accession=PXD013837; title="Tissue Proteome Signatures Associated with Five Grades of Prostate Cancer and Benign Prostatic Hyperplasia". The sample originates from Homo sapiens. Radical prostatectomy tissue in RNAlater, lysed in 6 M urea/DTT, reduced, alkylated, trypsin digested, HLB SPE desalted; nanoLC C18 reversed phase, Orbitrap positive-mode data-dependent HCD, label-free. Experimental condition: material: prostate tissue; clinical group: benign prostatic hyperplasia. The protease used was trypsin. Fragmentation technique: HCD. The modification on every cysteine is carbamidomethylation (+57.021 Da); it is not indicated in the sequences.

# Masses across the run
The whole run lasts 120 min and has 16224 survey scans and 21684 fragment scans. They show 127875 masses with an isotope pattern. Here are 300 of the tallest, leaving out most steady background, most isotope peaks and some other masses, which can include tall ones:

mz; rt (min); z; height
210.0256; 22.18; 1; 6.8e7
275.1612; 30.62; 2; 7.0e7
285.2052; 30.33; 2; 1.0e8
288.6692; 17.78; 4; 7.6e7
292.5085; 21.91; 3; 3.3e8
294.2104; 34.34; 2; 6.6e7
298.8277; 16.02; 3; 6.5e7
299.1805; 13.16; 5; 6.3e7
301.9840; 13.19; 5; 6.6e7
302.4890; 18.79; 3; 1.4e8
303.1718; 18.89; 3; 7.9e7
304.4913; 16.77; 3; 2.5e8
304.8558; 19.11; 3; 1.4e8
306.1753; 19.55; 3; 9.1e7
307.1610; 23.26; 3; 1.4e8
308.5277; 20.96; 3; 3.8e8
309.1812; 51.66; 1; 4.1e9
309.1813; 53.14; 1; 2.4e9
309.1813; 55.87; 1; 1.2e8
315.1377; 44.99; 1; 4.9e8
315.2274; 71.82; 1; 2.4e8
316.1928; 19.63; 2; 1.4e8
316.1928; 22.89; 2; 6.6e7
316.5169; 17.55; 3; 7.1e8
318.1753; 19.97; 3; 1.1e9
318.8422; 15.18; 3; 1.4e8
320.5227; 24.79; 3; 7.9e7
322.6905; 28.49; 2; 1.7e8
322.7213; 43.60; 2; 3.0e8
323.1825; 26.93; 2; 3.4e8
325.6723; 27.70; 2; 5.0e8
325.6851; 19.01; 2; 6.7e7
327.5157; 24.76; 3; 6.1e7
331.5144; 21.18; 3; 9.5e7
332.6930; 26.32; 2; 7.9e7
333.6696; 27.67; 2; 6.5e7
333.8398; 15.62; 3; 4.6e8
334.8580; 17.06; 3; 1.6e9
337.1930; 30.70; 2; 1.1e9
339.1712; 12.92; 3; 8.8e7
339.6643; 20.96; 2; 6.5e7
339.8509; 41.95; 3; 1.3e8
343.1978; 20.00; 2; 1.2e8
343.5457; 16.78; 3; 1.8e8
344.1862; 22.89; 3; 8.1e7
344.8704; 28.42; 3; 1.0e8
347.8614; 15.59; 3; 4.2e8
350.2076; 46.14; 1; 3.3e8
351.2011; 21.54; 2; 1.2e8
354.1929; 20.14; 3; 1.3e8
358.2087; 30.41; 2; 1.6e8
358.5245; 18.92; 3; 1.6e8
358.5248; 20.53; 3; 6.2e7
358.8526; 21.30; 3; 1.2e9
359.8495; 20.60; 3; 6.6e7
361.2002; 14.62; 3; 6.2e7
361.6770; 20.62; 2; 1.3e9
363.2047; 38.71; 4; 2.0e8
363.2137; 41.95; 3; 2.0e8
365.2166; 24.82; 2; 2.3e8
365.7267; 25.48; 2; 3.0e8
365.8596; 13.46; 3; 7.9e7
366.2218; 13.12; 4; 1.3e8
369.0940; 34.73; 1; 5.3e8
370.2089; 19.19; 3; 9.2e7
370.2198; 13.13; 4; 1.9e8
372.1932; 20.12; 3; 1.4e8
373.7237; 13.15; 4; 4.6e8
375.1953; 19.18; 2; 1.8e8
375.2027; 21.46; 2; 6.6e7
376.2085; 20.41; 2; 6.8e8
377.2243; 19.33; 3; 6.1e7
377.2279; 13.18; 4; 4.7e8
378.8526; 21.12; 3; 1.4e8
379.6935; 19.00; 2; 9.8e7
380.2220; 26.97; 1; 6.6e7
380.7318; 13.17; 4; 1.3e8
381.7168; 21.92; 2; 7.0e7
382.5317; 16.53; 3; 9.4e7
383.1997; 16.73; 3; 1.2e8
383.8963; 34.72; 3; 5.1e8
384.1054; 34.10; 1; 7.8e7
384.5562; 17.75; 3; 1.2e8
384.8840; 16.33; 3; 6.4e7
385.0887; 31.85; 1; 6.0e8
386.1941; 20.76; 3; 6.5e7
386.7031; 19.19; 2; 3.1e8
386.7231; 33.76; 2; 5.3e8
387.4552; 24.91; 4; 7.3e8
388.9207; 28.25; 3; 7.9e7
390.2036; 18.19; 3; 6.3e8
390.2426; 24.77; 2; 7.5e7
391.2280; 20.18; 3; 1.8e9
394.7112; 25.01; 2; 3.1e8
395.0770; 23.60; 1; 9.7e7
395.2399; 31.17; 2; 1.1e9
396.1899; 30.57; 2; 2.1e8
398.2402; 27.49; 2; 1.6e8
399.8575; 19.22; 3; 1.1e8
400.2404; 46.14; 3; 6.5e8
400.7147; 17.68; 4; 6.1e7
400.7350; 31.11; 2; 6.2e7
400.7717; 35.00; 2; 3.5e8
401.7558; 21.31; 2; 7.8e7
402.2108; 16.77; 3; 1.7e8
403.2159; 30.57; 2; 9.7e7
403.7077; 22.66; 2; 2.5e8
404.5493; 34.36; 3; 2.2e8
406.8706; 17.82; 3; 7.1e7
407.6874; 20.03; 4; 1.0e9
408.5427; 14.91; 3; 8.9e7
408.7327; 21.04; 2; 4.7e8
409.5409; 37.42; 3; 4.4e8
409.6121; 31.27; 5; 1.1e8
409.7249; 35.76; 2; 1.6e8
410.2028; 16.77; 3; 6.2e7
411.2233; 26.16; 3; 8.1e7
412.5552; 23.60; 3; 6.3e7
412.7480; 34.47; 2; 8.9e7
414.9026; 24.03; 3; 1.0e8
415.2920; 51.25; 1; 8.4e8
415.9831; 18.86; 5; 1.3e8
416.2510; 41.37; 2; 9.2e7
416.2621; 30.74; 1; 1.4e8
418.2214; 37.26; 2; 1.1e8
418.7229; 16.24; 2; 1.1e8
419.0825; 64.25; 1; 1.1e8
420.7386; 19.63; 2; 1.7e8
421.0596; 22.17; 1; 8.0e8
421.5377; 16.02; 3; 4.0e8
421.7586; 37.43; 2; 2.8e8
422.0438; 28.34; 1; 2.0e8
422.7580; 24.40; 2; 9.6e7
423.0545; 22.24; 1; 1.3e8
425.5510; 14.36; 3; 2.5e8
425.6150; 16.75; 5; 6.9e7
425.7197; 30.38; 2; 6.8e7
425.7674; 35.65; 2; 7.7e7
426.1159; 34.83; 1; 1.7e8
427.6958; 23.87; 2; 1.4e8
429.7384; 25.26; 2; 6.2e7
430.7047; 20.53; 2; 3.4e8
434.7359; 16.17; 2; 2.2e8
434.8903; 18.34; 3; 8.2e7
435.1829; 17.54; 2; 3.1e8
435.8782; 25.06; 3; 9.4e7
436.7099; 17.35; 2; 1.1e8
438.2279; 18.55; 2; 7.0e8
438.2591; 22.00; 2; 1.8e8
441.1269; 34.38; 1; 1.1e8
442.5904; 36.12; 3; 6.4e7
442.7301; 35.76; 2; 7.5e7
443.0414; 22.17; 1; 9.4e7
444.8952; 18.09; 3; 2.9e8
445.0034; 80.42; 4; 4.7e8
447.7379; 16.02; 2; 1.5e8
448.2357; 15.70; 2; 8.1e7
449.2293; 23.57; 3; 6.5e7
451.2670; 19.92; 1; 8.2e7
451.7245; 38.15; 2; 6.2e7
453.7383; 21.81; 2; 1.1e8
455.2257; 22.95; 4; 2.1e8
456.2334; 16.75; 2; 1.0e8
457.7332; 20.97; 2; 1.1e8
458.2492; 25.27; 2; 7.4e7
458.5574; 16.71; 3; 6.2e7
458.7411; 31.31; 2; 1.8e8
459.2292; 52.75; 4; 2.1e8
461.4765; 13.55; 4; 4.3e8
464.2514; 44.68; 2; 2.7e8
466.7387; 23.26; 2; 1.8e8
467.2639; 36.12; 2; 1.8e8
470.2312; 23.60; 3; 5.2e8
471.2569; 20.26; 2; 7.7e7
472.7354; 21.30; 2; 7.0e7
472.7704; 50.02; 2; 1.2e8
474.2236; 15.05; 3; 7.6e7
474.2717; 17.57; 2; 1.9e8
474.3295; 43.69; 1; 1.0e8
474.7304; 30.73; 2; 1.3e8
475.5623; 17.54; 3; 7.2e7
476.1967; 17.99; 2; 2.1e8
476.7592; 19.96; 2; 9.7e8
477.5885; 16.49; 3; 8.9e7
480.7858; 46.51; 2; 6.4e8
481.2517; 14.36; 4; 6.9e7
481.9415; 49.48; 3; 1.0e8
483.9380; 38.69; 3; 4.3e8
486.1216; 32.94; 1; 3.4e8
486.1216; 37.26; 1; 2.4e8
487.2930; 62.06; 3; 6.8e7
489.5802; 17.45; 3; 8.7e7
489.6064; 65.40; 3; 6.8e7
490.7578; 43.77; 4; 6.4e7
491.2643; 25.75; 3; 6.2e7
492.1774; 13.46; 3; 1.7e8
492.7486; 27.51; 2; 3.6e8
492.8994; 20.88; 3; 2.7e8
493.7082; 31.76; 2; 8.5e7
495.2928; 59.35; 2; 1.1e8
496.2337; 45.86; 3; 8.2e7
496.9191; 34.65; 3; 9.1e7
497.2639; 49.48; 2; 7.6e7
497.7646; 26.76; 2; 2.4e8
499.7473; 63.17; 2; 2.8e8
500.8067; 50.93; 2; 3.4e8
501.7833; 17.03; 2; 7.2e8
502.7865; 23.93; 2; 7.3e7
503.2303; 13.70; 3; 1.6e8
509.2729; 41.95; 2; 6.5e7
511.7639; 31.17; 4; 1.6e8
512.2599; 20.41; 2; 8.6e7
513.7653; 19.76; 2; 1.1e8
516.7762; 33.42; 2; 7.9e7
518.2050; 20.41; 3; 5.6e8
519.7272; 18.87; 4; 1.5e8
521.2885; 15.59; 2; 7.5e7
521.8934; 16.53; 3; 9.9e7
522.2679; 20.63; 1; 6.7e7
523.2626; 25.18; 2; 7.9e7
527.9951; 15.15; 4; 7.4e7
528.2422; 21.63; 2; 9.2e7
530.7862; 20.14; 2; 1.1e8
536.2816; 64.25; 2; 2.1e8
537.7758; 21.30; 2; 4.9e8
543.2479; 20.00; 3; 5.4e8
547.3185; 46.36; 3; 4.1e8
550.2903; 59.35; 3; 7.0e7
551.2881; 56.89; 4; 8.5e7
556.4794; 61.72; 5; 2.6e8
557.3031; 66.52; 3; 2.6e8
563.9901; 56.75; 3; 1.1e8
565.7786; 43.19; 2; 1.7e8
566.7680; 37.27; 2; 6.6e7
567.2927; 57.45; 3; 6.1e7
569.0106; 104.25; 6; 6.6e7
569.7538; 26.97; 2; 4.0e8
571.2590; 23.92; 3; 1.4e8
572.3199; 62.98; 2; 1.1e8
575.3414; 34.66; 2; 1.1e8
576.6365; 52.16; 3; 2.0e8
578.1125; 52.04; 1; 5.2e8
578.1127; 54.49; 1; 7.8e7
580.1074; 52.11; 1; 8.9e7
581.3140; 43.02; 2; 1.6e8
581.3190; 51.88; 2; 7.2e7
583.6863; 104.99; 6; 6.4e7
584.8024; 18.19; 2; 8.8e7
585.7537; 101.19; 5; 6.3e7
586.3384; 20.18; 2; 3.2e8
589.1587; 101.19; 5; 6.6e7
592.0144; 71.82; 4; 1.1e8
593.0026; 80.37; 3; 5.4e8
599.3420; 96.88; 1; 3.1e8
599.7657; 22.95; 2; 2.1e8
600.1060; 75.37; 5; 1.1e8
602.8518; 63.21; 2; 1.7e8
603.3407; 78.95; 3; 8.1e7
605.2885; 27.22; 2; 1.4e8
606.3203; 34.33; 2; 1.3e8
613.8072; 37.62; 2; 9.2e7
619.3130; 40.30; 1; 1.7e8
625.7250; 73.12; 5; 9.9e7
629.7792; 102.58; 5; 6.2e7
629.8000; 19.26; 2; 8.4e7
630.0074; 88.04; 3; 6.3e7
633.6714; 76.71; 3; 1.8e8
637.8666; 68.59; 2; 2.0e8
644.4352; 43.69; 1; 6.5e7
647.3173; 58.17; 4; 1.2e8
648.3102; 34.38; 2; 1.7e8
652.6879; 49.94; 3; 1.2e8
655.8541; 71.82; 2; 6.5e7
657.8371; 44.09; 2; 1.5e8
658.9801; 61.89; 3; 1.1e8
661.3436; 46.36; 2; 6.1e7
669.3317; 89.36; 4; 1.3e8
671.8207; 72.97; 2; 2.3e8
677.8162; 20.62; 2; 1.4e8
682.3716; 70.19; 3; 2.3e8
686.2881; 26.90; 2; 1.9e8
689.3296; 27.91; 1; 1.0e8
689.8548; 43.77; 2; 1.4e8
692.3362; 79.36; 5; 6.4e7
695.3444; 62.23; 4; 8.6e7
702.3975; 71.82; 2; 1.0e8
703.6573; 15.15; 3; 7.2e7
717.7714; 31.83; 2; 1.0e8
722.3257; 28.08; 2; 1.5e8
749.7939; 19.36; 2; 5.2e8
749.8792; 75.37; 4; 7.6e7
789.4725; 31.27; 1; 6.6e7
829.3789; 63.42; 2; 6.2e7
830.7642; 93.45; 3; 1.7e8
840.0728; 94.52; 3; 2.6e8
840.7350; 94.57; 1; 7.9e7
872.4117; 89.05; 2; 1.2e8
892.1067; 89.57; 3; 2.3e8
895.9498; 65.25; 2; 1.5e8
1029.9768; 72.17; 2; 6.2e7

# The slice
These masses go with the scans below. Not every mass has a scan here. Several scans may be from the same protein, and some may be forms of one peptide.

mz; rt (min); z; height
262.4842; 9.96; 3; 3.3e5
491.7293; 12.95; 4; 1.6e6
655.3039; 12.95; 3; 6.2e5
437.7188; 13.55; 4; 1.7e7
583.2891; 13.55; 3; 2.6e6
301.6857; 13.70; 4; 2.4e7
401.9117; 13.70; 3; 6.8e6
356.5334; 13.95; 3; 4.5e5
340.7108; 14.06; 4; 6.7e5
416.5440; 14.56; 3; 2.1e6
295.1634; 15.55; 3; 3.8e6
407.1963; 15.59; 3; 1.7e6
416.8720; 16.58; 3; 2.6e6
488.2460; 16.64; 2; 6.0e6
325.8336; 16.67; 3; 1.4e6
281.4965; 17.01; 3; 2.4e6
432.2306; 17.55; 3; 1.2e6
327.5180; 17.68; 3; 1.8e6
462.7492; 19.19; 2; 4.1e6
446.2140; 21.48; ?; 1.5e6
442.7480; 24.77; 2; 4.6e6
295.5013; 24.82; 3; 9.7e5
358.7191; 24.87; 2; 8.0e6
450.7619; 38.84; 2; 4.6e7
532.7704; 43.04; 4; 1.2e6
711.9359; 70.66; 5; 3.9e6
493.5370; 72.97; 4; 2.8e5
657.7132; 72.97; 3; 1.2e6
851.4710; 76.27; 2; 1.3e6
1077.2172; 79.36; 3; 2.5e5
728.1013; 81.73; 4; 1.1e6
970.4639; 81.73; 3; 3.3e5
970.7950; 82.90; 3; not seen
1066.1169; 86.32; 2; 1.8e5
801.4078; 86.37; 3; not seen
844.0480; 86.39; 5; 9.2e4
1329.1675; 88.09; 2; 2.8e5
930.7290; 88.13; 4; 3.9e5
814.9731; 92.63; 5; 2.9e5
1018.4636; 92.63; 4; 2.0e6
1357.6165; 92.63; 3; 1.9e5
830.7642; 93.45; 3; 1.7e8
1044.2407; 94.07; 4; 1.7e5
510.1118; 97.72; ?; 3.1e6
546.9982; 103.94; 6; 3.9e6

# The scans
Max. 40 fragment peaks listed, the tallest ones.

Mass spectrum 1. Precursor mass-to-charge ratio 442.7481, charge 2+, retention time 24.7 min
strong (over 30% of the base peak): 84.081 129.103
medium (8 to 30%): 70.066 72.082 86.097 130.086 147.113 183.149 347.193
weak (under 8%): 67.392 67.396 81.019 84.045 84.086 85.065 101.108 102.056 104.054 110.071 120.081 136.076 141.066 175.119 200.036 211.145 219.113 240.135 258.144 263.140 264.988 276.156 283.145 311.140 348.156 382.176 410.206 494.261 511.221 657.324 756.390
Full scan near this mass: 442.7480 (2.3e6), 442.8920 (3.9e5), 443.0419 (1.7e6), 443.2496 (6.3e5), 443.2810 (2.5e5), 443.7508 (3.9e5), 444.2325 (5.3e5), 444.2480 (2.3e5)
Candidates, best first:
1. KVYFAEK | high
Protein: Cysteine-rich protein 2 (CRIP2, P52943)
Peak assignments:
- 72.082: immonium V
- 84.045: immonium E-H2O
- 84.081: immonium K-NH3
- 101.108: a1+
- 102.056: immonium E
- 120.081: immonium F
- 129.103: y1-H2O+
- 130.086: y1-NH3+
- 136.076: immonium Y
- 147.113: y1+
- 211.145: b2-NH3+
- 258.144: y2-H2O+
- 276.156: y2+
- 347.193: y3+
- 348.156: int(FAE)
- 382.176: int(YFA)
- 410.206: int(VYF)
- 494.261: y4+
- 511.221: int(YFAE)
- 657.324: y5+
- 756.390: y6+

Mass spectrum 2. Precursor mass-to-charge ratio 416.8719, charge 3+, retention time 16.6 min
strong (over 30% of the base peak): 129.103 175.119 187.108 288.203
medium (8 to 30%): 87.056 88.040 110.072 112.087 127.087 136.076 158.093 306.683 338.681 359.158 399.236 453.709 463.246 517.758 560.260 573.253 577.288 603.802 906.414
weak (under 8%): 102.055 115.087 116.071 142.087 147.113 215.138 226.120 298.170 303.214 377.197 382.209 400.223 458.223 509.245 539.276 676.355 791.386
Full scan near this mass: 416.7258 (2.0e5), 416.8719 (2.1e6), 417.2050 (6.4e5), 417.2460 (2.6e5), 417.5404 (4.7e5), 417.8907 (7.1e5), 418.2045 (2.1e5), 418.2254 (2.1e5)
Candidates, best first:
1. DVKN[Deamidated]DVNCKR | high
Protein: Myosin light chain kinase, smooth muscle (MYLK, Q15746)
Peak assignments:
- 87.056: immonium N
- 88.040: a1+
- 112.087: immonium R-NH3
- 158.093: y1-NH3+
- 175.119: y1+
- 187.108: a2+
- 303.214: y2+
- 338.681: y5++
- 359.158: int(KN[Deamidated]D)
- 453.709: y7++
- 458.223: b4+
- 463.246: y3+
- 509.245: y8-NH3++
- 517.758: y8++
- 560.260: y4-NH3+
- 573.253: b5+
- 577.288: y4+
- 676.355: y5+
- 791.386: y6+
- 906.414: y7+

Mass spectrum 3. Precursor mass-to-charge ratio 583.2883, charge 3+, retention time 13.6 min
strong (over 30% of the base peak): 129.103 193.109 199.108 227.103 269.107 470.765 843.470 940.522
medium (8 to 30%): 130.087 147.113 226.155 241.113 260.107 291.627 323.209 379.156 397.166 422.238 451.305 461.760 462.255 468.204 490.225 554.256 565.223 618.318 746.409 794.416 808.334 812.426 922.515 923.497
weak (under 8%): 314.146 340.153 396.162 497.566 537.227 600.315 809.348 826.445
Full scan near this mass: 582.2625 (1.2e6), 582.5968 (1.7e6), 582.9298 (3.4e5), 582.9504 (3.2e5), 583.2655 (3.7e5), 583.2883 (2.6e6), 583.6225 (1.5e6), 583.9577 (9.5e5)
Candidates, best first:
1. HMQANPEPPKKNNDK | high
Protein: Ras suppressor protein 1 (RSU1, Q15404)
Peak assignments:
- 129.103: y1-H2O+
- 130.087: y1-NH3+
- 147.113: y1+
- 199.108: int(PE-CO)
- 226.155: int(PK)
- 227.103: int(PE)
- 241.113: a2+
- 260.107: int(MQ)
- 269.107: b2+
- 291.627: b5++
- 314.146: int(QAN)
- 323.209: int(PPK)
- 340.153: b6++
- 379.156: b3-H2O+
- 396.162: b7-NH3++
- 397.166: b3+
- 422.238: y7++
- 451.305: int(PPKK)
- 461.760: y8-H2O++
- 462.255: y8-NH3++
- 468.204: b4+
- 470.765: y8++
- 490.225: y4+
- 565.223: b5-NH3+
- 600.315: y5-H2O+
- 618.318: y5+
- 746.409: y6+
- 808.334: b7+
- 826.445: y7-NH3+
- 843.470: y7+
- 922.515: y8-H2O+
- 923.497: y8-NH3+
- 940.522: y8+

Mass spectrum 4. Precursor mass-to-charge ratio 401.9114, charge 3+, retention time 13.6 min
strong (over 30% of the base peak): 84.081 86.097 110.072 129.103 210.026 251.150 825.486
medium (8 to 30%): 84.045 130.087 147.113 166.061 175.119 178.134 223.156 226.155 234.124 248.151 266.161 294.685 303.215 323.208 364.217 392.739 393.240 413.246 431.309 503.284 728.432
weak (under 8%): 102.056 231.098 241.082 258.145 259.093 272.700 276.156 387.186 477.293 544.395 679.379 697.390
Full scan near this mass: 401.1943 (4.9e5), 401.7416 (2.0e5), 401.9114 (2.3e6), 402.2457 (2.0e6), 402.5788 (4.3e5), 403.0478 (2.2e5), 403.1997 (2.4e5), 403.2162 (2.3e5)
Candidates, best first:
1. LHKPPKVQEK | high
Protein: Alpha-actinin-1 (ACTN1, P12814)
Peak assignments:
- 84.045: immonium E-H2O
- 84.081: immonium K-NH3
- 86.097: immonium L/I
- 102.056: immonium E
- 110.072: immonium H
- 129.103: y1-H2O+
- 130.087: y1-NH3+
- 147.113: y1+
- 223.156: a2+
- 251.150: b2+
- 258.145: y2-H2O+
- 276.156: y2+
- 323.208: int(KPP)
- 364.217: y9+++
- 387.186: y3-NH3+
- 413.246: y7++
- 477.293: y8++
- 503.284: y4+
- 679.379: int(PPKVQE)
- 728.432: y6+
- 825.486: y7+

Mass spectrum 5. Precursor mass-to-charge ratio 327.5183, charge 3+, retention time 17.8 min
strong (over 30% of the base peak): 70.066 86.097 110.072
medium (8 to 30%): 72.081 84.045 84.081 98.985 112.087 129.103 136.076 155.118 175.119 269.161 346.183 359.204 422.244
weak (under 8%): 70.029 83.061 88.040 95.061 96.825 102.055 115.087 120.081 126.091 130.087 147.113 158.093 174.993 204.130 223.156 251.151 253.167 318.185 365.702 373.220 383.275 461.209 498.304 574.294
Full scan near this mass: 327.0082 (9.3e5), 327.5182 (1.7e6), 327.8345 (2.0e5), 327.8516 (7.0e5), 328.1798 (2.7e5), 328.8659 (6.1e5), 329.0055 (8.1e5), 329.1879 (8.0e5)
Candidates, best first:
1. HLRLDGNR | high
Protein: Lumican (LUM, P51884)
Peak assignments:
- 86.097: immonium L/I
- 88.040: immonium D
- 110.072: immonium H
- 112.087: immonium R-NH3
- 158.093: y1-NH3+
- 175.119: y1+
- 204.130: b3++
- 223.156: a2+
- 251.151: b2+
- 318.185: b5++
- 346.183: y3+
- 365.702: y6++
- 383.275: int(LRL)
- 422.244: y7++
- 461.209: y4+
- 498.304: int(LRLD)
- 574.294: y5+

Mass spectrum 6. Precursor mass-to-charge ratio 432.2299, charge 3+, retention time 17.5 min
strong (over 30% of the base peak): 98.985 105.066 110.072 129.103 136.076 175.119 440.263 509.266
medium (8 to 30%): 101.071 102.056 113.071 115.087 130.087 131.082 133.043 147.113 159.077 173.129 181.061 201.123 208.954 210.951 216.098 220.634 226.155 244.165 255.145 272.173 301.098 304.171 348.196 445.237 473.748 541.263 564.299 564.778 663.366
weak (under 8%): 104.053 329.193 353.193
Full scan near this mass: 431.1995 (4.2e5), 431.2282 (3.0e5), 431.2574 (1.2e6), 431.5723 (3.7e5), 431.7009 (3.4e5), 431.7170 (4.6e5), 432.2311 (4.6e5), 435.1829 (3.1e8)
Candidates, best first:
1. GTPKPSEGTPAPR | fairly high
Protein: MICAL-like protein 1 (MICALL1, Q8N3F8)
Peak assignments:
- 102.056: immonium E
- 131.082: a2+
- 159.077: b2+
- 175.119: y1+
- 220.634: y4++
- 255.145: y2-NH3+
- 272.173: y2+
- 440.263: y4+

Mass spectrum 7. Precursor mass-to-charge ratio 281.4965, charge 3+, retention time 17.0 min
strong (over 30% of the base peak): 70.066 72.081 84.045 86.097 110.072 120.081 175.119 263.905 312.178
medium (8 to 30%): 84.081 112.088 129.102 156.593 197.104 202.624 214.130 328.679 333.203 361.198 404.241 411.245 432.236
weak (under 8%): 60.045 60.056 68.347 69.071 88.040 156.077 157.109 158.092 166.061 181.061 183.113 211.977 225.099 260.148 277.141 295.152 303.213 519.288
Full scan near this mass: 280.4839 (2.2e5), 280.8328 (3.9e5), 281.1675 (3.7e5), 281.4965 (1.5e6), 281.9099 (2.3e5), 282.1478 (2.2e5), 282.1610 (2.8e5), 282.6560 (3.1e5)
Candidates, best first:
1. GRFAVHR | high
Protein: Small ribosomal subunit protein eS4, X isoform (RPS4X, P62701) (or a close relative)
Peak assignments:
- 72.081: immonium V
- 110.072: immonium H
- 112.088: immonium R-NH3
- 120.081: immonium F
- 156.593: y2++
- 157.109: y1-H2O+
- 158.092: y1-NH3+
- 175.119: y1+
- 197.104: b2-NH3+
- 214.130: b2+
- 295.152: y2-NH3+
- 312.178: y2+
- 333.203: a3+
- 361.198: b3+
- 404.241: a4+
- 411.245: y3+
- 432.236: b4+

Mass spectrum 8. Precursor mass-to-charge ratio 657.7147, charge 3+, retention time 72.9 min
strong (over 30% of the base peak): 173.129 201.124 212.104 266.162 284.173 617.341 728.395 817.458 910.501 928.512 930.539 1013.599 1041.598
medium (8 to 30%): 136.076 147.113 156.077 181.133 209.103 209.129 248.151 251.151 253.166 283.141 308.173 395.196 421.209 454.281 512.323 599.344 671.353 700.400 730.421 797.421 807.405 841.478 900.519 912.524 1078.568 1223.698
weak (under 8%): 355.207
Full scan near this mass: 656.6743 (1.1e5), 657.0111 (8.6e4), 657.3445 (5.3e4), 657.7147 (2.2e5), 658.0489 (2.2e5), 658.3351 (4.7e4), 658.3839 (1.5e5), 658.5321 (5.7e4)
Candidates, best first:
1. LRELSELSLLSLYGIHK | high
Protein: Prostatic acid phosphatase (ACP3, P15309)
Peak assignments:
- 136.076: immonium Y
- 147.113: y1+
- 173.129: int(LS-CO)
- 201.124: int(LS)
- 248.151: b4-NH3++
- 251.151: int(IH)
- 253.166: b2-NH3+
- 266.162: y2-H2O+
- 284.173: y2+
- 308.173: int(GIH)
- 421.209: int(SLYG)
- 454.281: y4+
- 512.323: b4+
- 599.344: b5+
- 617.341: y5+
- 700.400: a6+
- 728.395: b6+
- 730.421: y6+
- 817.458: y7+
- 841.478: b7+
- 900.519: a8+
- 910.501: b8-H2O+
- 912.524: y8-H2O+
- 928.512: b8+
- 930.539: y8+
- 1013.599: a9+
- 1041.598: b9+
- 1223.698: b11-H2O+

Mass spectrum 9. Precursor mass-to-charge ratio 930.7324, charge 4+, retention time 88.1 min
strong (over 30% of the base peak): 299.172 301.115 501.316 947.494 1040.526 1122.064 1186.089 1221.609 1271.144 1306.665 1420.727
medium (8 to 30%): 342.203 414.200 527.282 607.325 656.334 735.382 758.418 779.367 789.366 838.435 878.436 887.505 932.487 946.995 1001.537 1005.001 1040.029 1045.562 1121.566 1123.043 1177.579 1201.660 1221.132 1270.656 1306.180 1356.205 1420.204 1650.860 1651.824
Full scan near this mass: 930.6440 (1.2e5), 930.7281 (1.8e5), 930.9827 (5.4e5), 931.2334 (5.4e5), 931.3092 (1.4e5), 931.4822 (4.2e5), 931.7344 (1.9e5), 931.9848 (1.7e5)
Candidates, best first:
1. LEIGQDLIQVAVAQYADTVRPEFYFNTHPTKR | low
Protein: Collagen alpha-3(VI) chain (COL6A3, P12111), if the peptide is right
Peak assignments:
- 501.316: y4+
- 656.334: b6+
- 838.435: y13-NH3++
- 946.995: y15++
- 1040.029: y17++
- 1121.566: y18++
- 1122.064: y18++ 13C
- 1221.132: y20++
- 1270.656: y21++
- 1306.180: y22++

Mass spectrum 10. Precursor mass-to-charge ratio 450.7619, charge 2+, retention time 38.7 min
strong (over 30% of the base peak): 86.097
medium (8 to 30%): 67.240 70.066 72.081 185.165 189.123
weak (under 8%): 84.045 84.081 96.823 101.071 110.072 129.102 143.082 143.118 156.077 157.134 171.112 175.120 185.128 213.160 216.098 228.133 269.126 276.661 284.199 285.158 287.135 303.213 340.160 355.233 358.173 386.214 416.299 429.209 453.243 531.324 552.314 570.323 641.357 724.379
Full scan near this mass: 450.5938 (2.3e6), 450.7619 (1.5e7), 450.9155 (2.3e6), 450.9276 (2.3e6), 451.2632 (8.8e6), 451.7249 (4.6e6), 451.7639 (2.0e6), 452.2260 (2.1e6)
Candidates, best first: none found

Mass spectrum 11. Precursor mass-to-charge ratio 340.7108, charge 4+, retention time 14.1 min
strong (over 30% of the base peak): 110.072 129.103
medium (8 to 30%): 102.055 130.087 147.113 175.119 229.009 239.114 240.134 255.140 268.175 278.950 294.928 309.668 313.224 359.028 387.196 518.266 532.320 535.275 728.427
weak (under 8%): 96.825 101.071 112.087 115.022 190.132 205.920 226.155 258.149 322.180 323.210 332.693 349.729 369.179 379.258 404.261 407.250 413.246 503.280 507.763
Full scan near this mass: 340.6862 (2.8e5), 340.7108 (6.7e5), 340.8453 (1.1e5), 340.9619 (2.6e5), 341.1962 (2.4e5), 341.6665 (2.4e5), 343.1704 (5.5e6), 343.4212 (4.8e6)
Relative to scan 4, the neutral mass is about 156.10 Da heavier. Recurring here: that scan's y1+, y4+, y6+ and y7++. Moved by the same mass: that scan's b2+ to 407.250 (b3+ here).
Candidates, best first:
1. RLHKPPKVQEK | high
Protein: Alpha-actinin-1 (ACTN1, P12814)
Peak assignments:
- 101.071: immonium Q
- 102.055: immonium E
- 110.072: immonium H
- 112.087: immonium R-NH3
- 129.103: y1-H2O+
- 130.087: y1-NH3+
- 147.113: y1+
- 268.175: b4++
- 379.258: a3+
- 407.250: b3+
- 413.246: y7++
- 503.280: y4+
- 728.427: y6+

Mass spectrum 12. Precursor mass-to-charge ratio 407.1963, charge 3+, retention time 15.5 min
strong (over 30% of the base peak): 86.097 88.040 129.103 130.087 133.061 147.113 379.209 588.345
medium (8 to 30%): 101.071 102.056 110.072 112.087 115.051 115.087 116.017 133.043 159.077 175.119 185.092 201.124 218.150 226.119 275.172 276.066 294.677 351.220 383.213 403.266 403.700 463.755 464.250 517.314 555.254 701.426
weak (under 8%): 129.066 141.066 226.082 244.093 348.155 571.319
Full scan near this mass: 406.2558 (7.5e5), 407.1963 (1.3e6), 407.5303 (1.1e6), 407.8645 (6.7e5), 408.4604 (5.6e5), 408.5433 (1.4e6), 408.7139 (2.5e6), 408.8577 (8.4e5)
Candidates, best first:
1. DCQDIANKGAK | high
Protein: Fibrinogen gamma chain (FGG, P02679)
Peak assignments:
- 86.097: immonium L/I
- 88.040: a1+
- 101.071: immonium Q
- 129.066: int(GA)
- 129.103: y1-H2O+
- 130.087: y1-NH3+
- 133.043: immonium C(cam)
- 147.113: y1+
- 201.124: y2-NH3+
- 218.150: y2+
- 244.093: int(QD)
- 275.172: y3+
- 276.066: b2+
- 294.677: y6++
- 351.220: y7++
- 403.266: y4+
- 463.755: y9-H2O++
- 464.250: y9-NH3++
- 517.314: y5+
- 571.319: y6-NH3+
- 588.345: y6+
- 701.426: y7+

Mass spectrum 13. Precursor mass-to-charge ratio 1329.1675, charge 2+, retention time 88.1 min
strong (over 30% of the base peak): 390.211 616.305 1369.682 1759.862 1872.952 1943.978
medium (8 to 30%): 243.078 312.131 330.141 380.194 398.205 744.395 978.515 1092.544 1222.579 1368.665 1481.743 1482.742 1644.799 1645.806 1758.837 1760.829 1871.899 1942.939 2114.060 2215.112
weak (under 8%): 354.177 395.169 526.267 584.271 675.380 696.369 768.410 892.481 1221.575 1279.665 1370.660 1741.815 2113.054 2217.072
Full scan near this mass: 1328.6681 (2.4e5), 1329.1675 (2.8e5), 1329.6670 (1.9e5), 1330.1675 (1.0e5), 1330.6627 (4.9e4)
Candidates, best first: no peptide assigned

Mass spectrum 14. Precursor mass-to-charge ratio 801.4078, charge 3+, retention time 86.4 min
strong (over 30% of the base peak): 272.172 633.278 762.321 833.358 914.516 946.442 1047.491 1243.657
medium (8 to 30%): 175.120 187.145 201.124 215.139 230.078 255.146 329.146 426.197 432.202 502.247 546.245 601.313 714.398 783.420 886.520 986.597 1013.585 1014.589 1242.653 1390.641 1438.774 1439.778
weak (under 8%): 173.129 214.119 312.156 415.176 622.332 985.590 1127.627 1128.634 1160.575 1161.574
Candidates, best first:
1. MRDVVLSIVNDLTIAESNCPR | high
Protein: Collagen alpha-3(VI) chain (COL6A3, P12111)
Peak assignments:
- 173.129: int(LS-CO)
- 175.120: y1+
- 187.145: int(LT-CO)
- 201.124: int(LS)
- 214.119: int(VN)
- 215.139: int(LT)
- 230.078: int(ND)
- 255.146: y2-NH3+
- 272.172: y2+
- 329.146: int(VND)
- 415.176: y3-NH3+
- 432.202: y3+
- 502.247: b4+
- 546.245: y4+
- 601.313: b5+
- 633.278: y5+
- 714.398: b6+
- 762.321: y6+
- 783.420: b7-H2O+
- 833.358: y7+
- 886.520: a8+
- 914.516: b8+
- 946.442: y8+
- 985.590: a9+
- 986.597: a9+ 13C
- 1013.585: b9+
- 1014.589: b9+ 13C
- 1047.491: y9+
- 1127.627: b10+
- 1128.634: b10+ 13C
- 1160.575: y10+
- 1161.574: y10+ 13C
- 1242.653: b11+
- 1243.657: b11+ 13C
- 1438.774: b13-H2O+

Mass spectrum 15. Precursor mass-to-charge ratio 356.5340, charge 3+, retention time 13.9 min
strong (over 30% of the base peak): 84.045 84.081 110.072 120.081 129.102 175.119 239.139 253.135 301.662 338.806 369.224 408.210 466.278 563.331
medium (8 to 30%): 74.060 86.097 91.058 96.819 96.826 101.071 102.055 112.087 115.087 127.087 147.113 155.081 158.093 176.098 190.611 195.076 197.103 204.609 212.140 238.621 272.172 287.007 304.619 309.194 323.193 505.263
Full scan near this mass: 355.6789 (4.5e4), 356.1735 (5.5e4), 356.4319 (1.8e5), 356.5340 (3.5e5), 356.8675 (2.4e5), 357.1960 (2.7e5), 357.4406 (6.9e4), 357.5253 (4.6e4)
Candidates, best first:
1. GRHGPPPPPR | high
Protein: RNA binding motif protein, X-linked-like-1 (RBMXL1, Q96E39)
Peak assignments:
- 110.072: immonium H
- 112.087: immonium R-NH3
- 127.087: int(GP-CO)
- 155.081: int(GP)
- 158.093: y1-NH3+
- 175.119: y1+
- 176.098: b3++
- 197.103: b2-NH3+
- 204.609: b4++
- 253.135: b5++
- 272.172: y2+
- 301.662: b6++
- 323.193: a3+
- 369.224: y3+
- 408.210: b4+
- 466.278: y4+
- 505.263: b5+
- 563.331: y5+

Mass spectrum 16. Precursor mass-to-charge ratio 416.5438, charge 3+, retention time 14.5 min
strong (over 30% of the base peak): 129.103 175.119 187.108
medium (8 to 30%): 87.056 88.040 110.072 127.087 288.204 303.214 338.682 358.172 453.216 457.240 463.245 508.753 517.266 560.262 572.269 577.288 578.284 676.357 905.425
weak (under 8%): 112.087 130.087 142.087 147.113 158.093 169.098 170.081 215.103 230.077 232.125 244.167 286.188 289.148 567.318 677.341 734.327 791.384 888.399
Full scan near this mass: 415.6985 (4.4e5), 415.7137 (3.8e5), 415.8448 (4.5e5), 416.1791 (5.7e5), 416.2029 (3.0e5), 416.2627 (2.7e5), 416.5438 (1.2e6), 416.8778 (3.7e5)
Relative to scan 2, this peptide measures about 0.98 Da lighter. The peaks in common include that scan's y1+, y2+, y3+, y4+, y5+, y5++ and y6+. Moved by the same mass, divided by the ion's charge: that scan's b4+ to 457.240, b5+ to 572.269, y7+ to 905.425, y7++ to 453.216, y8++ to 517.266.
Candidates, best first:
1. DVKNDVNCKR | high
Protein: Myosin light chain kinase, smooth muscle (MYLK, Q15746)
Peak assignments:
- 87.056: immonium N
- 88.040: a1+
- 112.087: immonium R-NH3
- 158.093: y1-NH3+
- 175.119: y1+
- 187.108: a2+
- 215.103: b2+
- 230.077: int(ND)
- 232.125: y3++
- 286.188: y2-NH3+
- 289.148: y4++
- 303.214: y2+
- 338.682: y5++
- 358.172: int(KND)
- 453.216: y7++
- 457.240: b4+
- 463.245: y3+
- 508.753: y8-NH3++
- 517.266: y8++
- 560.262: y4-NH3+
- 572.269: b5+
- 577.288: y4+
- 676.357: y5+
- 791.384: y6+
- 888.399: y7-NH3+
- 905.425: y7+

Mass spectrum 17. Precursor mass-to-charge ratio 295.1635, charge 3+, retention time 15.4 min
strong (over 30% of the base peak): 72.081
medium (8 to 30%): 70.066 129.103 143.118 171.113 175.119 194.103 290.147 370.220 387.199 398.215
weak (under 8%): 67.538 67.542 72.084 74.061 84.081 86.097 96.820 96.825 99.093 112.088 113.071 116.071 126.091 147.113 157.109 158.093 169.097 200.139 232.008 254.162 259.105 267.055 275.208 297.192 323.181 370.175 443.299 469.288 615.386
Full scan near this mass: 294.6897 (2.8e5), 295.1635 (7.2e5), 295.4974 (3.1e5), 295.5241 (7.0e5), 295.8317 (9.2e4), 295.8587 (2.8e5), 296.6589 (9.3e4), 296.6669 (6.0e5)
Candidates, best first:
1. RPSGVPDR | high
Protein: Immunoglobulin lambda-1 light chain (P0DOX8) (or a close relative)
Peak assignments:
- 70.066: immonium P
- 72.081: immonium V
- 112.088: immonium R-NH3
- 157.109: y1-H2O+
- 158.093: y1-NH3+
- 175.119: y1+
- 194.103: y3++
- 254.162: b2+
- 290.147: y2+
- 323.181: b3-H2O+
- 370.175: y3-NH3+
- 370.220: a4+
- 387.199: y3+
- 398.215: b4+

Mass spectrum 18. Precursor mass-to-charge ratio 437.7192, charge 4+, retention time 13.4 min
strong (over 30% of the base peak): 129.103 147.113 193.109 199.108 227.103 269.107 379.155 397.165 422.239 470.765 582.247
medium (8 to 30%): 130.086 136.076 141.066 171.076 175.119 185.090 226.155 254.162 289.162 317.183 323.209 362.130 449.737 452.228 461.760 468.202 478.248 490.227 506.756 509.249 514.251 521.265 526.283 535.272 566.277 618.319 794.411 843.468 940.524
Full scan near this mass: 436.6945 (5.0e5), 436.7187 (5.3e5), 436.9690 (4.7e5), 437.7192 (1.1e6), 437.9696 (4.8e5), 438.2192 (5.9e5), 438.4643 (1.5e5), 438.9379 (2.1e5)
The same neutral mass as scan 3, at another charge and at about the same time. The peaks in common include that scan's b4+, y1+, y4+, y5+, y7+, y7++, y8+ and y8++.
Candidates, best first:
1. HMQANPEPPKKNNDK | high
Protein: Ras suppressor protein 1 (RSU1, Q15404)
Peak assignments:
- 129.103: y1-H2O+
- 130.086: y1-NH3+
- 147.113: y1+
- 199.108: int(PE-CO)
- 226.155: int(PK)
- 227.103: int(PE)
- 269.107: b2+
- 323.209: int(PPK)
- 379.155: b3-H2O+
- 397.165: b3+
- 422.239: y7++
- 461.760: y8-H2O++
- 468.202: b4+
- 470.765: y8++
- 490.227: y4+
- 526.283: y9-H2O++
- 582.247: b5+
- 618.319: y5+
- 843.468: y7+
- 940.524: y8+

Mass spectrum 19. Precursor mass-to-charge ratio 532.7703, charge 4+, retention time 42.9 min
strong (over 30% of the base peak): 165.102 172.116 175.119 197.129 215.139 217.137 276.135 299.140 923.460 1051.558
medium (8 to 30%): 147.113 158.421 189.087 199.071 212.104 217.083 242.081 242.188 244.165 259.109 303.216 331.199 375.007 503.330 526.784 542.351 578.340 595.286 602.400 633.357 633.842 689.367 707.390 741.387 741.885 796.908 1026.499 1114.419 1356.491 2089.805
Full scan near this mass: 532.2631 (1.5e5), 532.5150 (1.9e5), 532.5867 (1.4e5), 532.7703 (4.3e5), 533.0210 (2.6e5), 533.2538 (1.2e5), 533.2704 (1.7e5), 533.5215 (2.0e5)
Candidates, best first:
1. FQELESETLKSEEFQKR | high
Protein: Prostatic acid phosphatase (ACP3, P15309)
Peak assignments:
- 175.119: y1+
- 259.109: b2-NH3+
- 276.135: b2+
- 303.216: y2+
- 578.340: y4+
- 633.357: y10++
- 689.367: y5-H2O+
- 707.390: y5+
- 741.387: y12++
- 741.885: y12++ 13C
- 796.908: y13-H2O++
- 923.460: y7+
- 1051.558: y8+

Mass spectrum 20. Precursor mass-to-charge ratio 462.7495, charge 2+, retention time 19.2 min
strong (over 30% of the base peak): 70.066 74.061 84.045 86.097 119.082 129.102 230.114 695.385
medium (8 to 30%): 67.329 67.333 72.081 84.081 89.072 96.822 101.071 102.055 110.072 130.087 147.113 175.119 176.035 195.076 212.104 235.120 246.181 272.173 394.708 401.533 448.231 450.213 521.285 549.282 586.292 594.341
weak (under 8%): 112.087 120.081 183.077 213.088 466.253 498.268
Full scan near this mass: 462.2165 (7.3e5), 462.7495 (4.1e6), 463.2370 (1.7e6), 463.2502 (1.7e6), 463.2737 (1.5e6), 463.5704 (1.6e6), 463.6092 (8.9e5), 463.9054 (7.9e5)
Candidates, best first:
1. ATGTRYAGK | low
Protein: L-fucose dehydrogenase (HSD17B14, Q9BPX1), if the peptide is right
Peak assignments:
- 74.061: immonium T
- 84.081: immonium K-NH3
- 112.087: immonium R-NH3
- 129.102: y1-H2O+
- 130.087: y1-NH3+
- 147.113: y1+
- 212.104: b3-H2O+
- 230.114: b3+
- 594.341: y5+
- 695.385: y6+

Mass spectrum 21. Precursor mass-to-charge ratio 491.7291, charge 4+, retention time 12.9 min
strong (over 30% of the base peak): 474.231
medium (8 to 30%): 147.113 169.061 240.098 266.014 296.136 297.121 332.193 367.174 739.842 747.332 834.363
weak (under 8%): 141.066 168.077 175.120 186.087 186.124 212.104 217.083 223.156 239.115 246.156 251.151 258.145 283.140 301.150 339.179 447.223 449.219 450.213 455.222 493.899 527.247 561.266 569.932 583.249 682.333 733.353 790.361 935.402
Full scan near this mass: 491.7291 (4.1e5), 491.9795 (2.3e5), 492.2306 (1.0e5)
Candidates, best first:
1. QGAGATN[Deamidated]GKDKTSGENDGQK | fairly high
Protein: Calmodulin regulator protein PCP4 (PCP4, P48539)
Peak assignments:
- 147.113: y1+
- 168.077: b2-H2O+
- 169.061: b2-NH3+
- 186.087: b2+
- 186.124: int(GK)
- 217.083: int(TN[Deamidated])
- 239.115: b3-H2O+
- 240.098: b3-NH3+
- 258.145: y2-NH3+
- 296.136: b4-H2O+
- 297.121: b4-NH3+
- 301.150: int(N[Deamidated]GK)
- 332.193: y3+
- 367.174: b5-H2O+
- 447.223: y4+
- 455.222: y13+++
- 527.247: y15+++
- 561.266: y5+
- 569.932: y17+++
- 583.249: b7-H2O+
- 682.333: y13++
- 739.842: y14++
- 747.332: y7+
- 790.361: y15++
- 834.363: y8+
- 935.402: y9+

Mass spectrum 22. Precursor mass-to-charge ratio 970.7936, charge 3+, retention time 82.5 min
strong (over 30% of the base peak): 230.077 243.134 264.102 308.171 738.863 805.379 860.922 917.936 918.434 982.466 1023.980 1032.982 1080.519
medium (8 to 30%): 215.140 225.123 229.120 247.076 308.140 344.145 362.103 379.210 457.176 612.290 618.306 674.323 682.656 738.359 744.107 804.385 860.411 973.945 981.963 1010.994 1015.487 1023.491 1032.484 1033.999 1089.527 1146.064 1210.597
Candidates, best first:
1. VAHAKEENLSMHQ[Deamidated]MLDQTLLELNNM | low
2. VAHAKEEN[Deamidated]LSMHQMLDQTLLELNNM | very low
3. VAHAKEENLSMHQMLDQ[Deamidated]TLLELNNM | very low
The site of the modification is ambiguous.
Protein: Isoform 3 of Tropomyosin alpha-1 chain (TPM1, P09493-3) (or a close relative)
Peak assignments for the leading candidate:
- 215.140: int(TL)
- 225.123: int(LE-H2O)
- 229.120: int(LD)
- 243.134: int(LE)
- 247.076: y2-NH3+
- 264.102: y2+
- 308.171: b3+
- 379.210: b4+
- 674.323: b12++
- 738.863: b13++
- 804.385: b14++
- 860.922: b15++
- 918.434: b16++
- 973.945: b17-NH3++
- 982.466: b17++
- 1023.980: b18-H2O++
- 1032.982: b18++
- 1080.519: b19-H2O++
- 1089.527: b19++
- 1146.064: b20++
- 1210.597: b11+

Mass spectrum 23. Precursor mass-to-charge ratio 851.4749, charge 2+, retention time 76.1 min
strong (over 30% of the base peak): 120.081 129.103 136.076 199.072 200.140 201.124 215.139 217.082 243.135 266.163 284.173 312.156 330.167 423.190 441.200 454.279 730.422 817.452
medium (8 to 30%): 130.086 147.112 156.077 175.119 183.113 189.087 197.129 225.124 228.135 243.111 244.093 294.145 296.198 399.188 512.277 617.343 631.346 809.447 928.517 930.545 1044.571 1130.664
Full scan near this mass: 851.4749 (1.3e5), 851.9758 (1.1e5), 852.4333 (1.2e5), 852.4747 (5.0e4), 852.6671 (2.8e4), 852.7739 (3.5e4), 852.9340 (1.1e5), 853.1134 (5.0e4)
Against scan 8, the neutral mass is about 269.19 Da lighter. The peaks in common include scan 8's y1+, y2+, y4+, y5+, y6+, y7+ and y8+. Shifted by that mass: that scan's b4+ to 243.135 (b2+ here).
Candidates, best first:
1. ELSELSLLSLYGIHK | high
Protein: Prostatic acid phosphatase (ACP3, P15309)
Peak assignments:
- 129.103: y1-H2O+
- 130.086: y1-NH3+
- 136.076: immonium Y
- 147.112: y1+
- 183.113: int(LS-H2O)
- 189.087: int(SE-CO)
- 199.072: int(SE-H2O)
- 201.124: int(LS)
- 215.139: a2+
- 217.082: int(SE)
- 225.124: b2-H2O+
- 243.135: b2+
- 266.163: y2-H2O+
- 284.173: y2+
- 312.156: b3-H2O+
- 330.167: b3+
- 441.200: b4-H2O+
- 454.279: y4+
- 617.343: y5+
- 730.422: y6+
- 817.452: y7+
- 930.545: y8+
- 1130.664: y10+

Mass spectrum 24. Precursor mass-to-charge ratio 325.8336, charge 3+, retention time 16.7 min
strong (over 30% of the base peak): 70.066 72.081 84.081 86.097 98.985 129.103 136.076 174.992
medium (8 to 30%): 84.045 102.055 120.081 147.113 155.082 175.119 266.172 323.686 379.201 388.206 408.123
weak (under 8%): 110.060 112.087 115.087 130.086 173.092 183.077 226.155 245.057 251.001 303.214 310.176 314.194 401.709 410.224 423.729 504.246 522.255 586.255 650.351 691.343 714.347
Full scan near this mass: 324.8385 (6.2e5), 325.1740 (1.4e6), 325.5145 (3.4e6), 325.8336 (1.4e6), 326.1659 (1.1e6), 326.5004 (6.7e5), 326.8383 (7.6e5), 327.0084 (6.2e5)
Candidates, best first:
1. EAEDSLRR | high
Protein: Asparagine--tRNA ligase, cytoplasmic (NARS1, O43776)
Peak assignments:
- 84.045: immonium E-H2O
- 86.097: immonium L/I
- 102.055: a1+
- 112.087: immonium R-NH3
- 173.092: a2+
- 175.119: y1+
- 183.077: b2-H2O+
- 266.172: y4++
- 314.194: y2-NH3+
- 323.686: y5++
- 379.201: y6-H2O++
- 388.206: y6++
- 423.729: y7++

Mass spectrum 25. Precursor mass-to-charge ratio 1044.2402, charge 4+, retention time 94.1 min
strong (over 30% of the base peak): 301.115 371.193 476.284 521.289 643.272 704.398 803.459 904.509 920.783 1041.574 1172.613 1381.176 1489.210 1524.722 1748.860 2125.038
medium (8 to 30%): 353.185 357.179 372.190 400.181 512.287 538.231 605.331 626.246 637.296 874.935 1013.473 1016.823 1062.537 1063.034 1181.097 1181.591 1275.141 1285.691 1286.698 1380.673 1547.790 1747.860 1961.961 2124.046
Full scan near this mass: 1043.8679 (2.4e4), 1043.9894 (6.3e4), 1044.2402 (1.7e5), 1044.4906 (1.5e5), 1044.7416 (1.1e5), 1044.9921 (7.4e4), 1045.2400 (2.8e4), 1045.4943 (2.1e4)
Candidates, best first: no reliable match

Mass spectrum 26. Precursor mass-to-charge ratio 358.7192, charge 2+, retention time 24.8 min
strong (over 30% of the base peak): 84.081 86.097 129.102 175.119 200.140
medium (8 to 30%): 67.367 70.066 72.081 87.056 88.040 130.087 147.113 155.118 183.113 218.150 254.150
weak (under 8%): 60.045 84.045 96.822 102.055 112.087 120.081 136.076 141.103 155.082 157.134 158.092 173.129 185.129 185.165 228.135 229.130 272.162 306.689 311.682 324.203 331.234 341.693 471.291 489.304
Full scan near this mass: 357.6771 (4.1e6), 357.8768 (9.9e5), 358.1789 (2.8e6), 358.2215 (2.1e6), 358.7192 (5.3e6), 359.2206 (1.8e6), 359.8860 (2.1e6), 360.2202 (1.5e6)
Candidates, best first:
1. NLGTIAK | low
Protein: Heat shock protein HSP 90-alpha (HSP90AA1, P07900) (or a close relative), if the peptide is right
Peak assignments:
- 84.081: immonium K-NH3
- 86.097: immonium L/I
- 87.056: a1+
- 129.102: y1-H2O+
- 130.087: y1-NH3+
- 147.113: y1+
- 157.134: int(IA-CO)
- 185.129: int(IA)
- 200.140: a2+
- 218.150: y2+
- 228.135: b2+
- 254.150: int(LGT-H2O)
- 272.162: int(LGT)
- 331.234: y3+
- 471.291: y5-H2O+
- 489.304: y5+

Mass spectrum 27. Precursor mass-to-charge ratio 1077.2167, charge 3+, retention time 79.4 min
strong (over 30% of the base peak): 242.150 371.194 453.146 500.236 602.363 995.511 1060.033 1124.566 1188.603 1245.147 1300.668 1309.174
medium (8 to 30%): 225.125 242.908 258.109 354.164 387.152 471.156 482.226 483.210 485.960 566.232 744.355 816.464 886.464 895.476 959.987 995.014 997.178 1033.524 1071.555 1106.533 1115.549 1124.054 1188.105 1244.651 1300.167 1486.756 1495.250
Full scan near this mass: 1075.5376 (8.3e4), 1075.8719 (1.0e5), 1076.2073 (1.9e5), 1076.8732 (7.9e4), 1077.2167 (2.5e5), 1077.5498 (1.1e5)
Candidates, best first:
1. LQEEIQLKEEAENN[Deamidated]LAAFRADVDAATLAR | low
2. LQEEIQLKEEAEN[Deamidated]NLAAFRADVDAATLAR | very low
The site of the modification is ambiguous.
Protein: Desmin (DES, P17661), if the peptide is right
Peak assignments for the leading candidate:
- 225.125: b2-NH3+
- 242.150: b2+
- 258.109: int(QE)
- 354.164: b3-NH3+
- 371.194: b3+
- 387.152: int(QEE)
- 482.226: b4-H2O+
- 483.210: b4-NH3+
- 500.236: b4+
- 602.363: y6+
- 816.464: y8+
- 886.464: y17-H2O++
- 895.476: y17++
- 959.987: y18++
- 995.511: y19++
- 1060.033: y20++
- 1071.555: p-NH3+++
- 1115.549: y21-H2O++
- 1124.566: y21++
- 1188.603: y22++
- 1245.147: y23++
- 1300.167: y24-H2O++
- 1300.668: y24-NH3++
- 1309.174: y24++

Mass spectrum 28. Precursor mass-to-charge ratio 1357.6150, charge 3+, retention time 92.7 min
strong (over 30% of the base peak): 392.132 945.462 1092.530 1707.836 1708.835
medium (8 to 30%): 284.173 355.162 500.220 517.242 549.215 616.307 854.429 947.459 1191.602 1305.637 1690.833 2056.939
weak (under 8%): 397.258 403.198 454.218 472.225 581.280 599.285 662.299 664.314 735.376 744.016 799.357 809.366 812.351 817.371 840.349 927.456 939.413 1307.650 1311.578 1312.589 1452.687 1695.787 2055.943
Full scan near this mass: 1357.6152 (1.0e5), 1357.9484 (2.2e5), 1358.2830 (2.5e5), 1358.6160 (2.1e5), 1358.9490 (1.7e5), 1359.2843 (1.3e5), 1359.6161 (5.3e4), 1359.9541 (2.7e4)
Candidates, best first:
1. MMEMFGLVEKDFSSVEGVSMEPGTFNVFPCYQLHK | fairly high
Protein: Collagen alpha-1(XIV) chain (COL14A1, Q05707)
Peak assignments:
- 284.173: y2+
- 392.132: b3+
- 397.258: y3+
- 403.198: int(PGTF)
- 517.242: int(PGTFN)
- 549.215: int(PCYQ)
- 616.307: int(PGTFNV)
- 662.299: int(PCYQL)
- 799.357: int(PCYQLH)
- 812.351: a7+
- 840.349: b7+
- 854.429: y14++
- 939.413: b8+
- 945.462: y7+
- 1092.530: y8+
- 1191.602: y9+
- 1305.637: y10+
- 1311.578: b11+
- 1312.589: b11+ 13C
- 1690.833: y14-NH3+
- 1707.836: y14+
- 1708.835: y14+ 13C

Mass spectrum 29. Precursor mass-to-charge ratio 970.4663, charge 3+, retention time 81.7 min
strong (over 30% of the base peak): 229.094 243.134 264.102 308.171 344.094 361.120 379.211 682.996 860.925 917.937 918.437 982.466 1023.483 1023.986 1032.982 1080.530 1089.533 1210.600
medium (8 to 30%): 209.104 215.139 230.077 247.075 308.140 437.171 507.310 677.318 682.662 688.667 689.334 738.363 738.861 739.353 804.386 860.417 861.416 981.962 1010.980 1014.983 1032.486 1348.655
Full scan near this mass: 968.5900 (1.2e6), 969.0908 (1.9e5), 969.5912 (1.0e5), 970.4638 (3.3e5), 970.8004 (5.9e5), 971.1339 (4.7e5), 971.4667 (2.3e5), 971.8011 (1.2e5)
Candidates, best first:
1. VAHAKEENLSMHQMLDQTLLELNNM | fairly high
Protein: Isoform 3 of Tropomyosin alpha-1 chain (TPM1, P09493-3) (or a close relative)
Peak assignments:
- 209.104: int(AH)
- 215.139: int(TL)
- 229.094: int(NN)
- 243.134: int(LE)
- 247.075: y2-NH3+
- 264.102: y2+
- 308.171: b3+
- 361.120: y3-NH3+
- 379.211: b4+
- 507.310: b5+
- 738.363: b13++
- 860.417: b15++
- 861.416: b8-H2O+
- 917.937: b16++
- 918.437: b16++ 13C
- 981.962: b17++
- 1023.483: b18-H2O++
- 1023.986: b18-NH3++
- 1032.486: b18++
- 1080.530: b19-NH3++
- 1210.600: b11+

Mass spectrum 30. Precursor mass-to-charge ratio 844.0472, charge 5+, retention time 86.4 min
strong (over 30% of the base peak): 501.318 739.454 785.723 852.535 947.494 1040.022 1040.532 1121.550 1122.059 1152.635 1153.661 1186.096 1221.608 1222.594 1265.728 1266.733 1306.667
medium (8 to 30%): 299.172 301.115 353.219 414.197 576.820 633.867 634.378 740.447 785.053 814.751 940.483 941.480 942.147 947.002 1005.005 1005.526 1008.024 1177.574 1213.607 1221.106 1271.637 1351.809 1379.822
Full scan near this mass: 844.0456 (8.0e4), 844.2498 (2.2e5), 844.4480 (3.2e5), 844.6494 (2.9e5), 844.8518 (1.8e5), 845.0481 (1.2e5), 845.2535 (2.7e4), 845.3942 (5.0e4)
Candidates, best first:
1. VIQRLEIGQDLIQVAVAQYADTVRPEFYFNTHPTKR | fairly high
Protein: Collagen alpha-3(VI) chain (COL6A3, P12111)
Peak assignments:
- 299.172: int(IGQ)
- 301.115: int(GQD)
- 414.197: int(IGQD)
- 501.318: y4+
- 576.820: b10++
- 739.454: b6+
- 852.535: b7+
- 947.002: y15++
- 1040.022: y17++
- 1040.532: y17++ 13C
- 1121.550: y18++
- 1122.059: y18++ 13C
- 1152.635: b10+
- 1221.106: y20++
- 1265.728: b11+
- 1266.733: b11+ 13C

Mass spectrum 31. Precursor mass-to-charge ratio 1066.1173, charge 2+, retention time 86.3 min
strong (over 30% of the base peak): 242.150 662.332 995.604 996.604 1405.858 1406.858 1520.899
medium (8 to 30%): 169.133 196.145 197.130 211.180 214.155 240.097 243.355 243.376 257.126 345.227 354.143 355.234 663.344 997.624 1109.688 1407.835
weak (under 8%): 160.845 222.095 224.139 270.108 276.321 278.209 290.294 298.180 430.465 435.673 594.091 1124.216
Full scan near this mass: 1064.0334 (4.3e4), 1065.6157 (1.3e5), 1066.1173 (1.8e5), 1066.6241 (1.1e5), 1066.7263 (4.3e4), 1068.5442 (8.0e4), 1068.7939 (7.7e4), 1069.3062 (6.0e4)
Candidates, best first:
1. QIIQQNPSLLPALLQQ[Deamidated]IGR | low
2. QIIQQNPSLLPALLQ[Deamidated]QIGR | very low
The site of the modification is ambiguous.
Protein: UV excision repair protein RAD23 homolog B (RAD23B, P54727)
Peak assignments for the leading candidate:
- 214.155: a2+
- 224.139: b2-H2O+
- 242.150: b2+
- 298.180: int(PSL)
- 345.227: y3+
- 355.234: b3+
- 996.604: y9+
- 1109.688: y10+
- 1406.858: y13+
- 1520.899: y14+

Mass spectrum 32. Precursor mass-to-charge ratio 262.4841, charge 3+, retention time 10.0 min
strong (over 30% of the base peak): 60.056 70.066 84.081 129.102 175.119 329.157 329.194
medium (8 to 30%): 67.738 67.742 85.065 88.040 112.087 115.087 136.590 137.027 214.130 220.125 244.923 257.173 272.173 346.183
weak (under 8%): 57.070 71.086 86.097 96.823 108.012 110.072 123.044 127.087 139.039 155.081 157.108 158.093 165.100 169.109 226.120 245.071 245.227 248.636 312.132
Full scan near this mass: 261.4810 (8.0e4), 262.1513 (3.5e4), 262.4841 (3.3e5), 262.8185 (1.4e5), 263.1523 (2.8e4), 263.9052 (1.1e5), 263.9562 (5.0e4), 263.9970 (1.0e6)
Candidates, best first:
1. RGDKGPR | fairly high
Protein: Collagen alpha-3(VI) chain (COL6A3, P12111)
Peak assignments:
- 70.066: immonium P
- 84.081: immonium K-NH3
- 88.040: immonium D
- 112.087: immonium R-NH3
- 127.087: int(GP-CO)
- 136.590: y2++
- 155.081: int(GP)
- 157.108: y1-H2O+
- 158.093: y1-NH3+
- 165.100: y3++
- 175.119: y1+
- 214.130: b2+
- 220.125: b4-H2O++
- 248.636: b5-H2O++
- 272.173: y2+
- 312.132: b3-NH3+
- 329.157: b3+
- 329.194: y3+

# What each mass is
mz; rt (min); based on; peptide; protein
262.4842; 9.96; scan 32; RGDKGPR; COL6A3
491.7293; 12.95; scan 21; QGAGATN[Deamidated]GKDKTSGENDGQK; PCP4
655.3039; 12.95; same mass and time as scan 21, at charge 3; QGAGATN[Deamidated]GKDKTSGENDGQK; PCP4
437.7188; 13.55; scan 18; HMQANPEPPKKNNDK; RSU1
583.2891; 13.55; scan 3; HMQANPEPPKKNNDK; RSU1
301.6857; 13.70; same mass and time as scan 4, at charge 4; LHKPPKVQEK; ACTN1
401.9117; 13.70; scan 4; LHKPPKVQEK; ACTN1
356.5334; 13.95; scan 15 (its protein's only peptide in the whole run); GRHGPPPPPR; RBMXL1 (rests on one peptide)
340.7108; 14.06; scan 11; RLHKPPKVQEK; ACTN1
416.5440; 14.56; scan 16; DVKNDVNCKR; MYLK
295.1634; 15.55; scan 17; RPSGVPDR; Immunoglobulin lambda-1 light chain (P0DOX8) (or a close relative)
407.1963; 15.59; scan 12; DCQDIANKGAK; FGG
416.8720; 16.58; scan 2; DVKN[Deamidated]DVNCKR; MYLK
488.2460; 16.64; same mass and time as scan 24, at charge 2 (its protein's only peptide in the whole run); EAEDSLRR; NARS1 (rests on one peptide)
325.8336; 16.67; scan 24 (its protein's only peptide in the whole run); EAEDSLRR; NARS1 (rests on one peptide)
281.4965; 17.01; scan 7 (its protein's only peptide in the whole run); GRFAVHR; RPS4X (or a close relative) (rests on one peptide)
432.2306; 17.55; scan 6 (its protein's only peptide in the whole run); GTPKPSEGTPAPR; MICALL1 (rests on one peptide)
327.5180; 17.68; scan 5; HLRLDGNR; LUM
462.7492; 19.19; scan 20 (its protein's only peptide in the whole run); ATGTRYAGK (only a guess); HSD17B14, if the peptide is right (rests on one peptide)
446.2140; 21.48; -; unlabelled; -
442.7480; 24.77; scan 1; KVYFAEK; CRIP2
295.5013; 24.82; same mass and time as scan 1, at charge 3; KVYFAEK; CRIP2
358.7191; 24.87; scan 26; NLGTIAK (only a guess); HSP90AA1 (or a close relative), if the peptide is right
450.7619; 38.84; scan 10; unlabelled; -
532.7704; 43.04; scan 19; FQELESETLKSEEFQKR; ACP3
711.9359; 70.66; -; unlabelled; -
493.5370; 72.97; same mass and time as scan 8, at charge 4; LRELSELSLLSLYGIHK; ACP3
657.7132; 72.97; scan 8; LRELSELSLLSLYGIHK; ACP3
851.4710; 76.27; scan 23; ELSELSLLSLYGIHK; ACP3
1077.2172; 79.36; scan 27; LQEEIQLKEEAENN[Deamidated]LAAFRADVDAATLAR (only a guess); DES, if the peptide is right
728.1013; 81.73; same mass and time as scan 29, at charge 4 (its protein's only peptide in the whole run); VAHAKEENLSMHQMLDQTLLELNNM; TPM1 (or a close relative) (rests on one peptide)
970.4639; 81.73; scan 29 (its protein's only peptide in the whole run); VAHAKEENLSMHQMLDQTLLELNNM; TPM1 (or a close relative) (rests on one peptide)
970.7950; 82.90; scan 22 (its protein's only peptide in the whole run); VAHAKEENLSMHQ[Deamidated]MLDQTLLELNNM (site uncertain); TPM1 (or a close relative) (rests on one peptide)
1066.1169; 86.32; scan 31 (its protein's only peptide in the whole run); QIIQQNPSLLPALLQQ[Deamidated]IGR (site uncertain); RAD23B (rests on one peptide)
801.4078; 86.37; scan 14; MRDVVLSIVNDLTIAESNCPR; COL6A3
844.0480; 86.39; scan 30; VIQRLEIGQDLIQVAVAQYADTVRPEFYFNTHPTKR; COL6A3
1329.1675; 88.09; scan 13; unlabelled; -
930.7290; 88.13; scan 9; LEIGQDLIQVAVAQYADTVRPEFYFNTHPTKR (uncertain); COL6A3, if the peptide is right
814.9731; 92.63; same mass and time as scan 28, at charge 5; MMEMFGLVEKDFSSVEGVSMEPGTFNVFPCYQLHK; COL14A1
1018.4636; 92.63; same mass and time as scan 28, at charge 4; MMEMFGLVEKDFSSVEGVSMEPGTFNVFPCYQLHK; COL14A1
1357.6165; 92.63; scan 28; MMEMFGLVEKDFSSVEGVSMEPGTFNVFPCYQLHK; COL14A1
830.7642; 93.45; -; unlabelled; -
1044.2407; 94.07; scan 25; unlabelled; -
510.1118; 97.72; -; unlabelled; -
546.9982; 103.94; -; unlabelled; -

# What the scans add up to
- Scans 4 and 11: 2 peptides of Alpha-actinin-1 (ACTN1, P12814). These scans cover residues 321-331 of its 892 residues.
- Scans 8, 19 and 23: 3 peptides of Prostatic acid phosphatase (ACP3, P15309). These scans cover residues 164-180 and 235-251 of its 386 residues.
- Scans 14, 30 and 32: 3 peptides of Collagen alpha-3(VI) chain (COL6A3, P12111). These scans cover residues 471-506, 2136-2142 and 2421-2441 of its 3177 residues. Scan 9 may belong here too.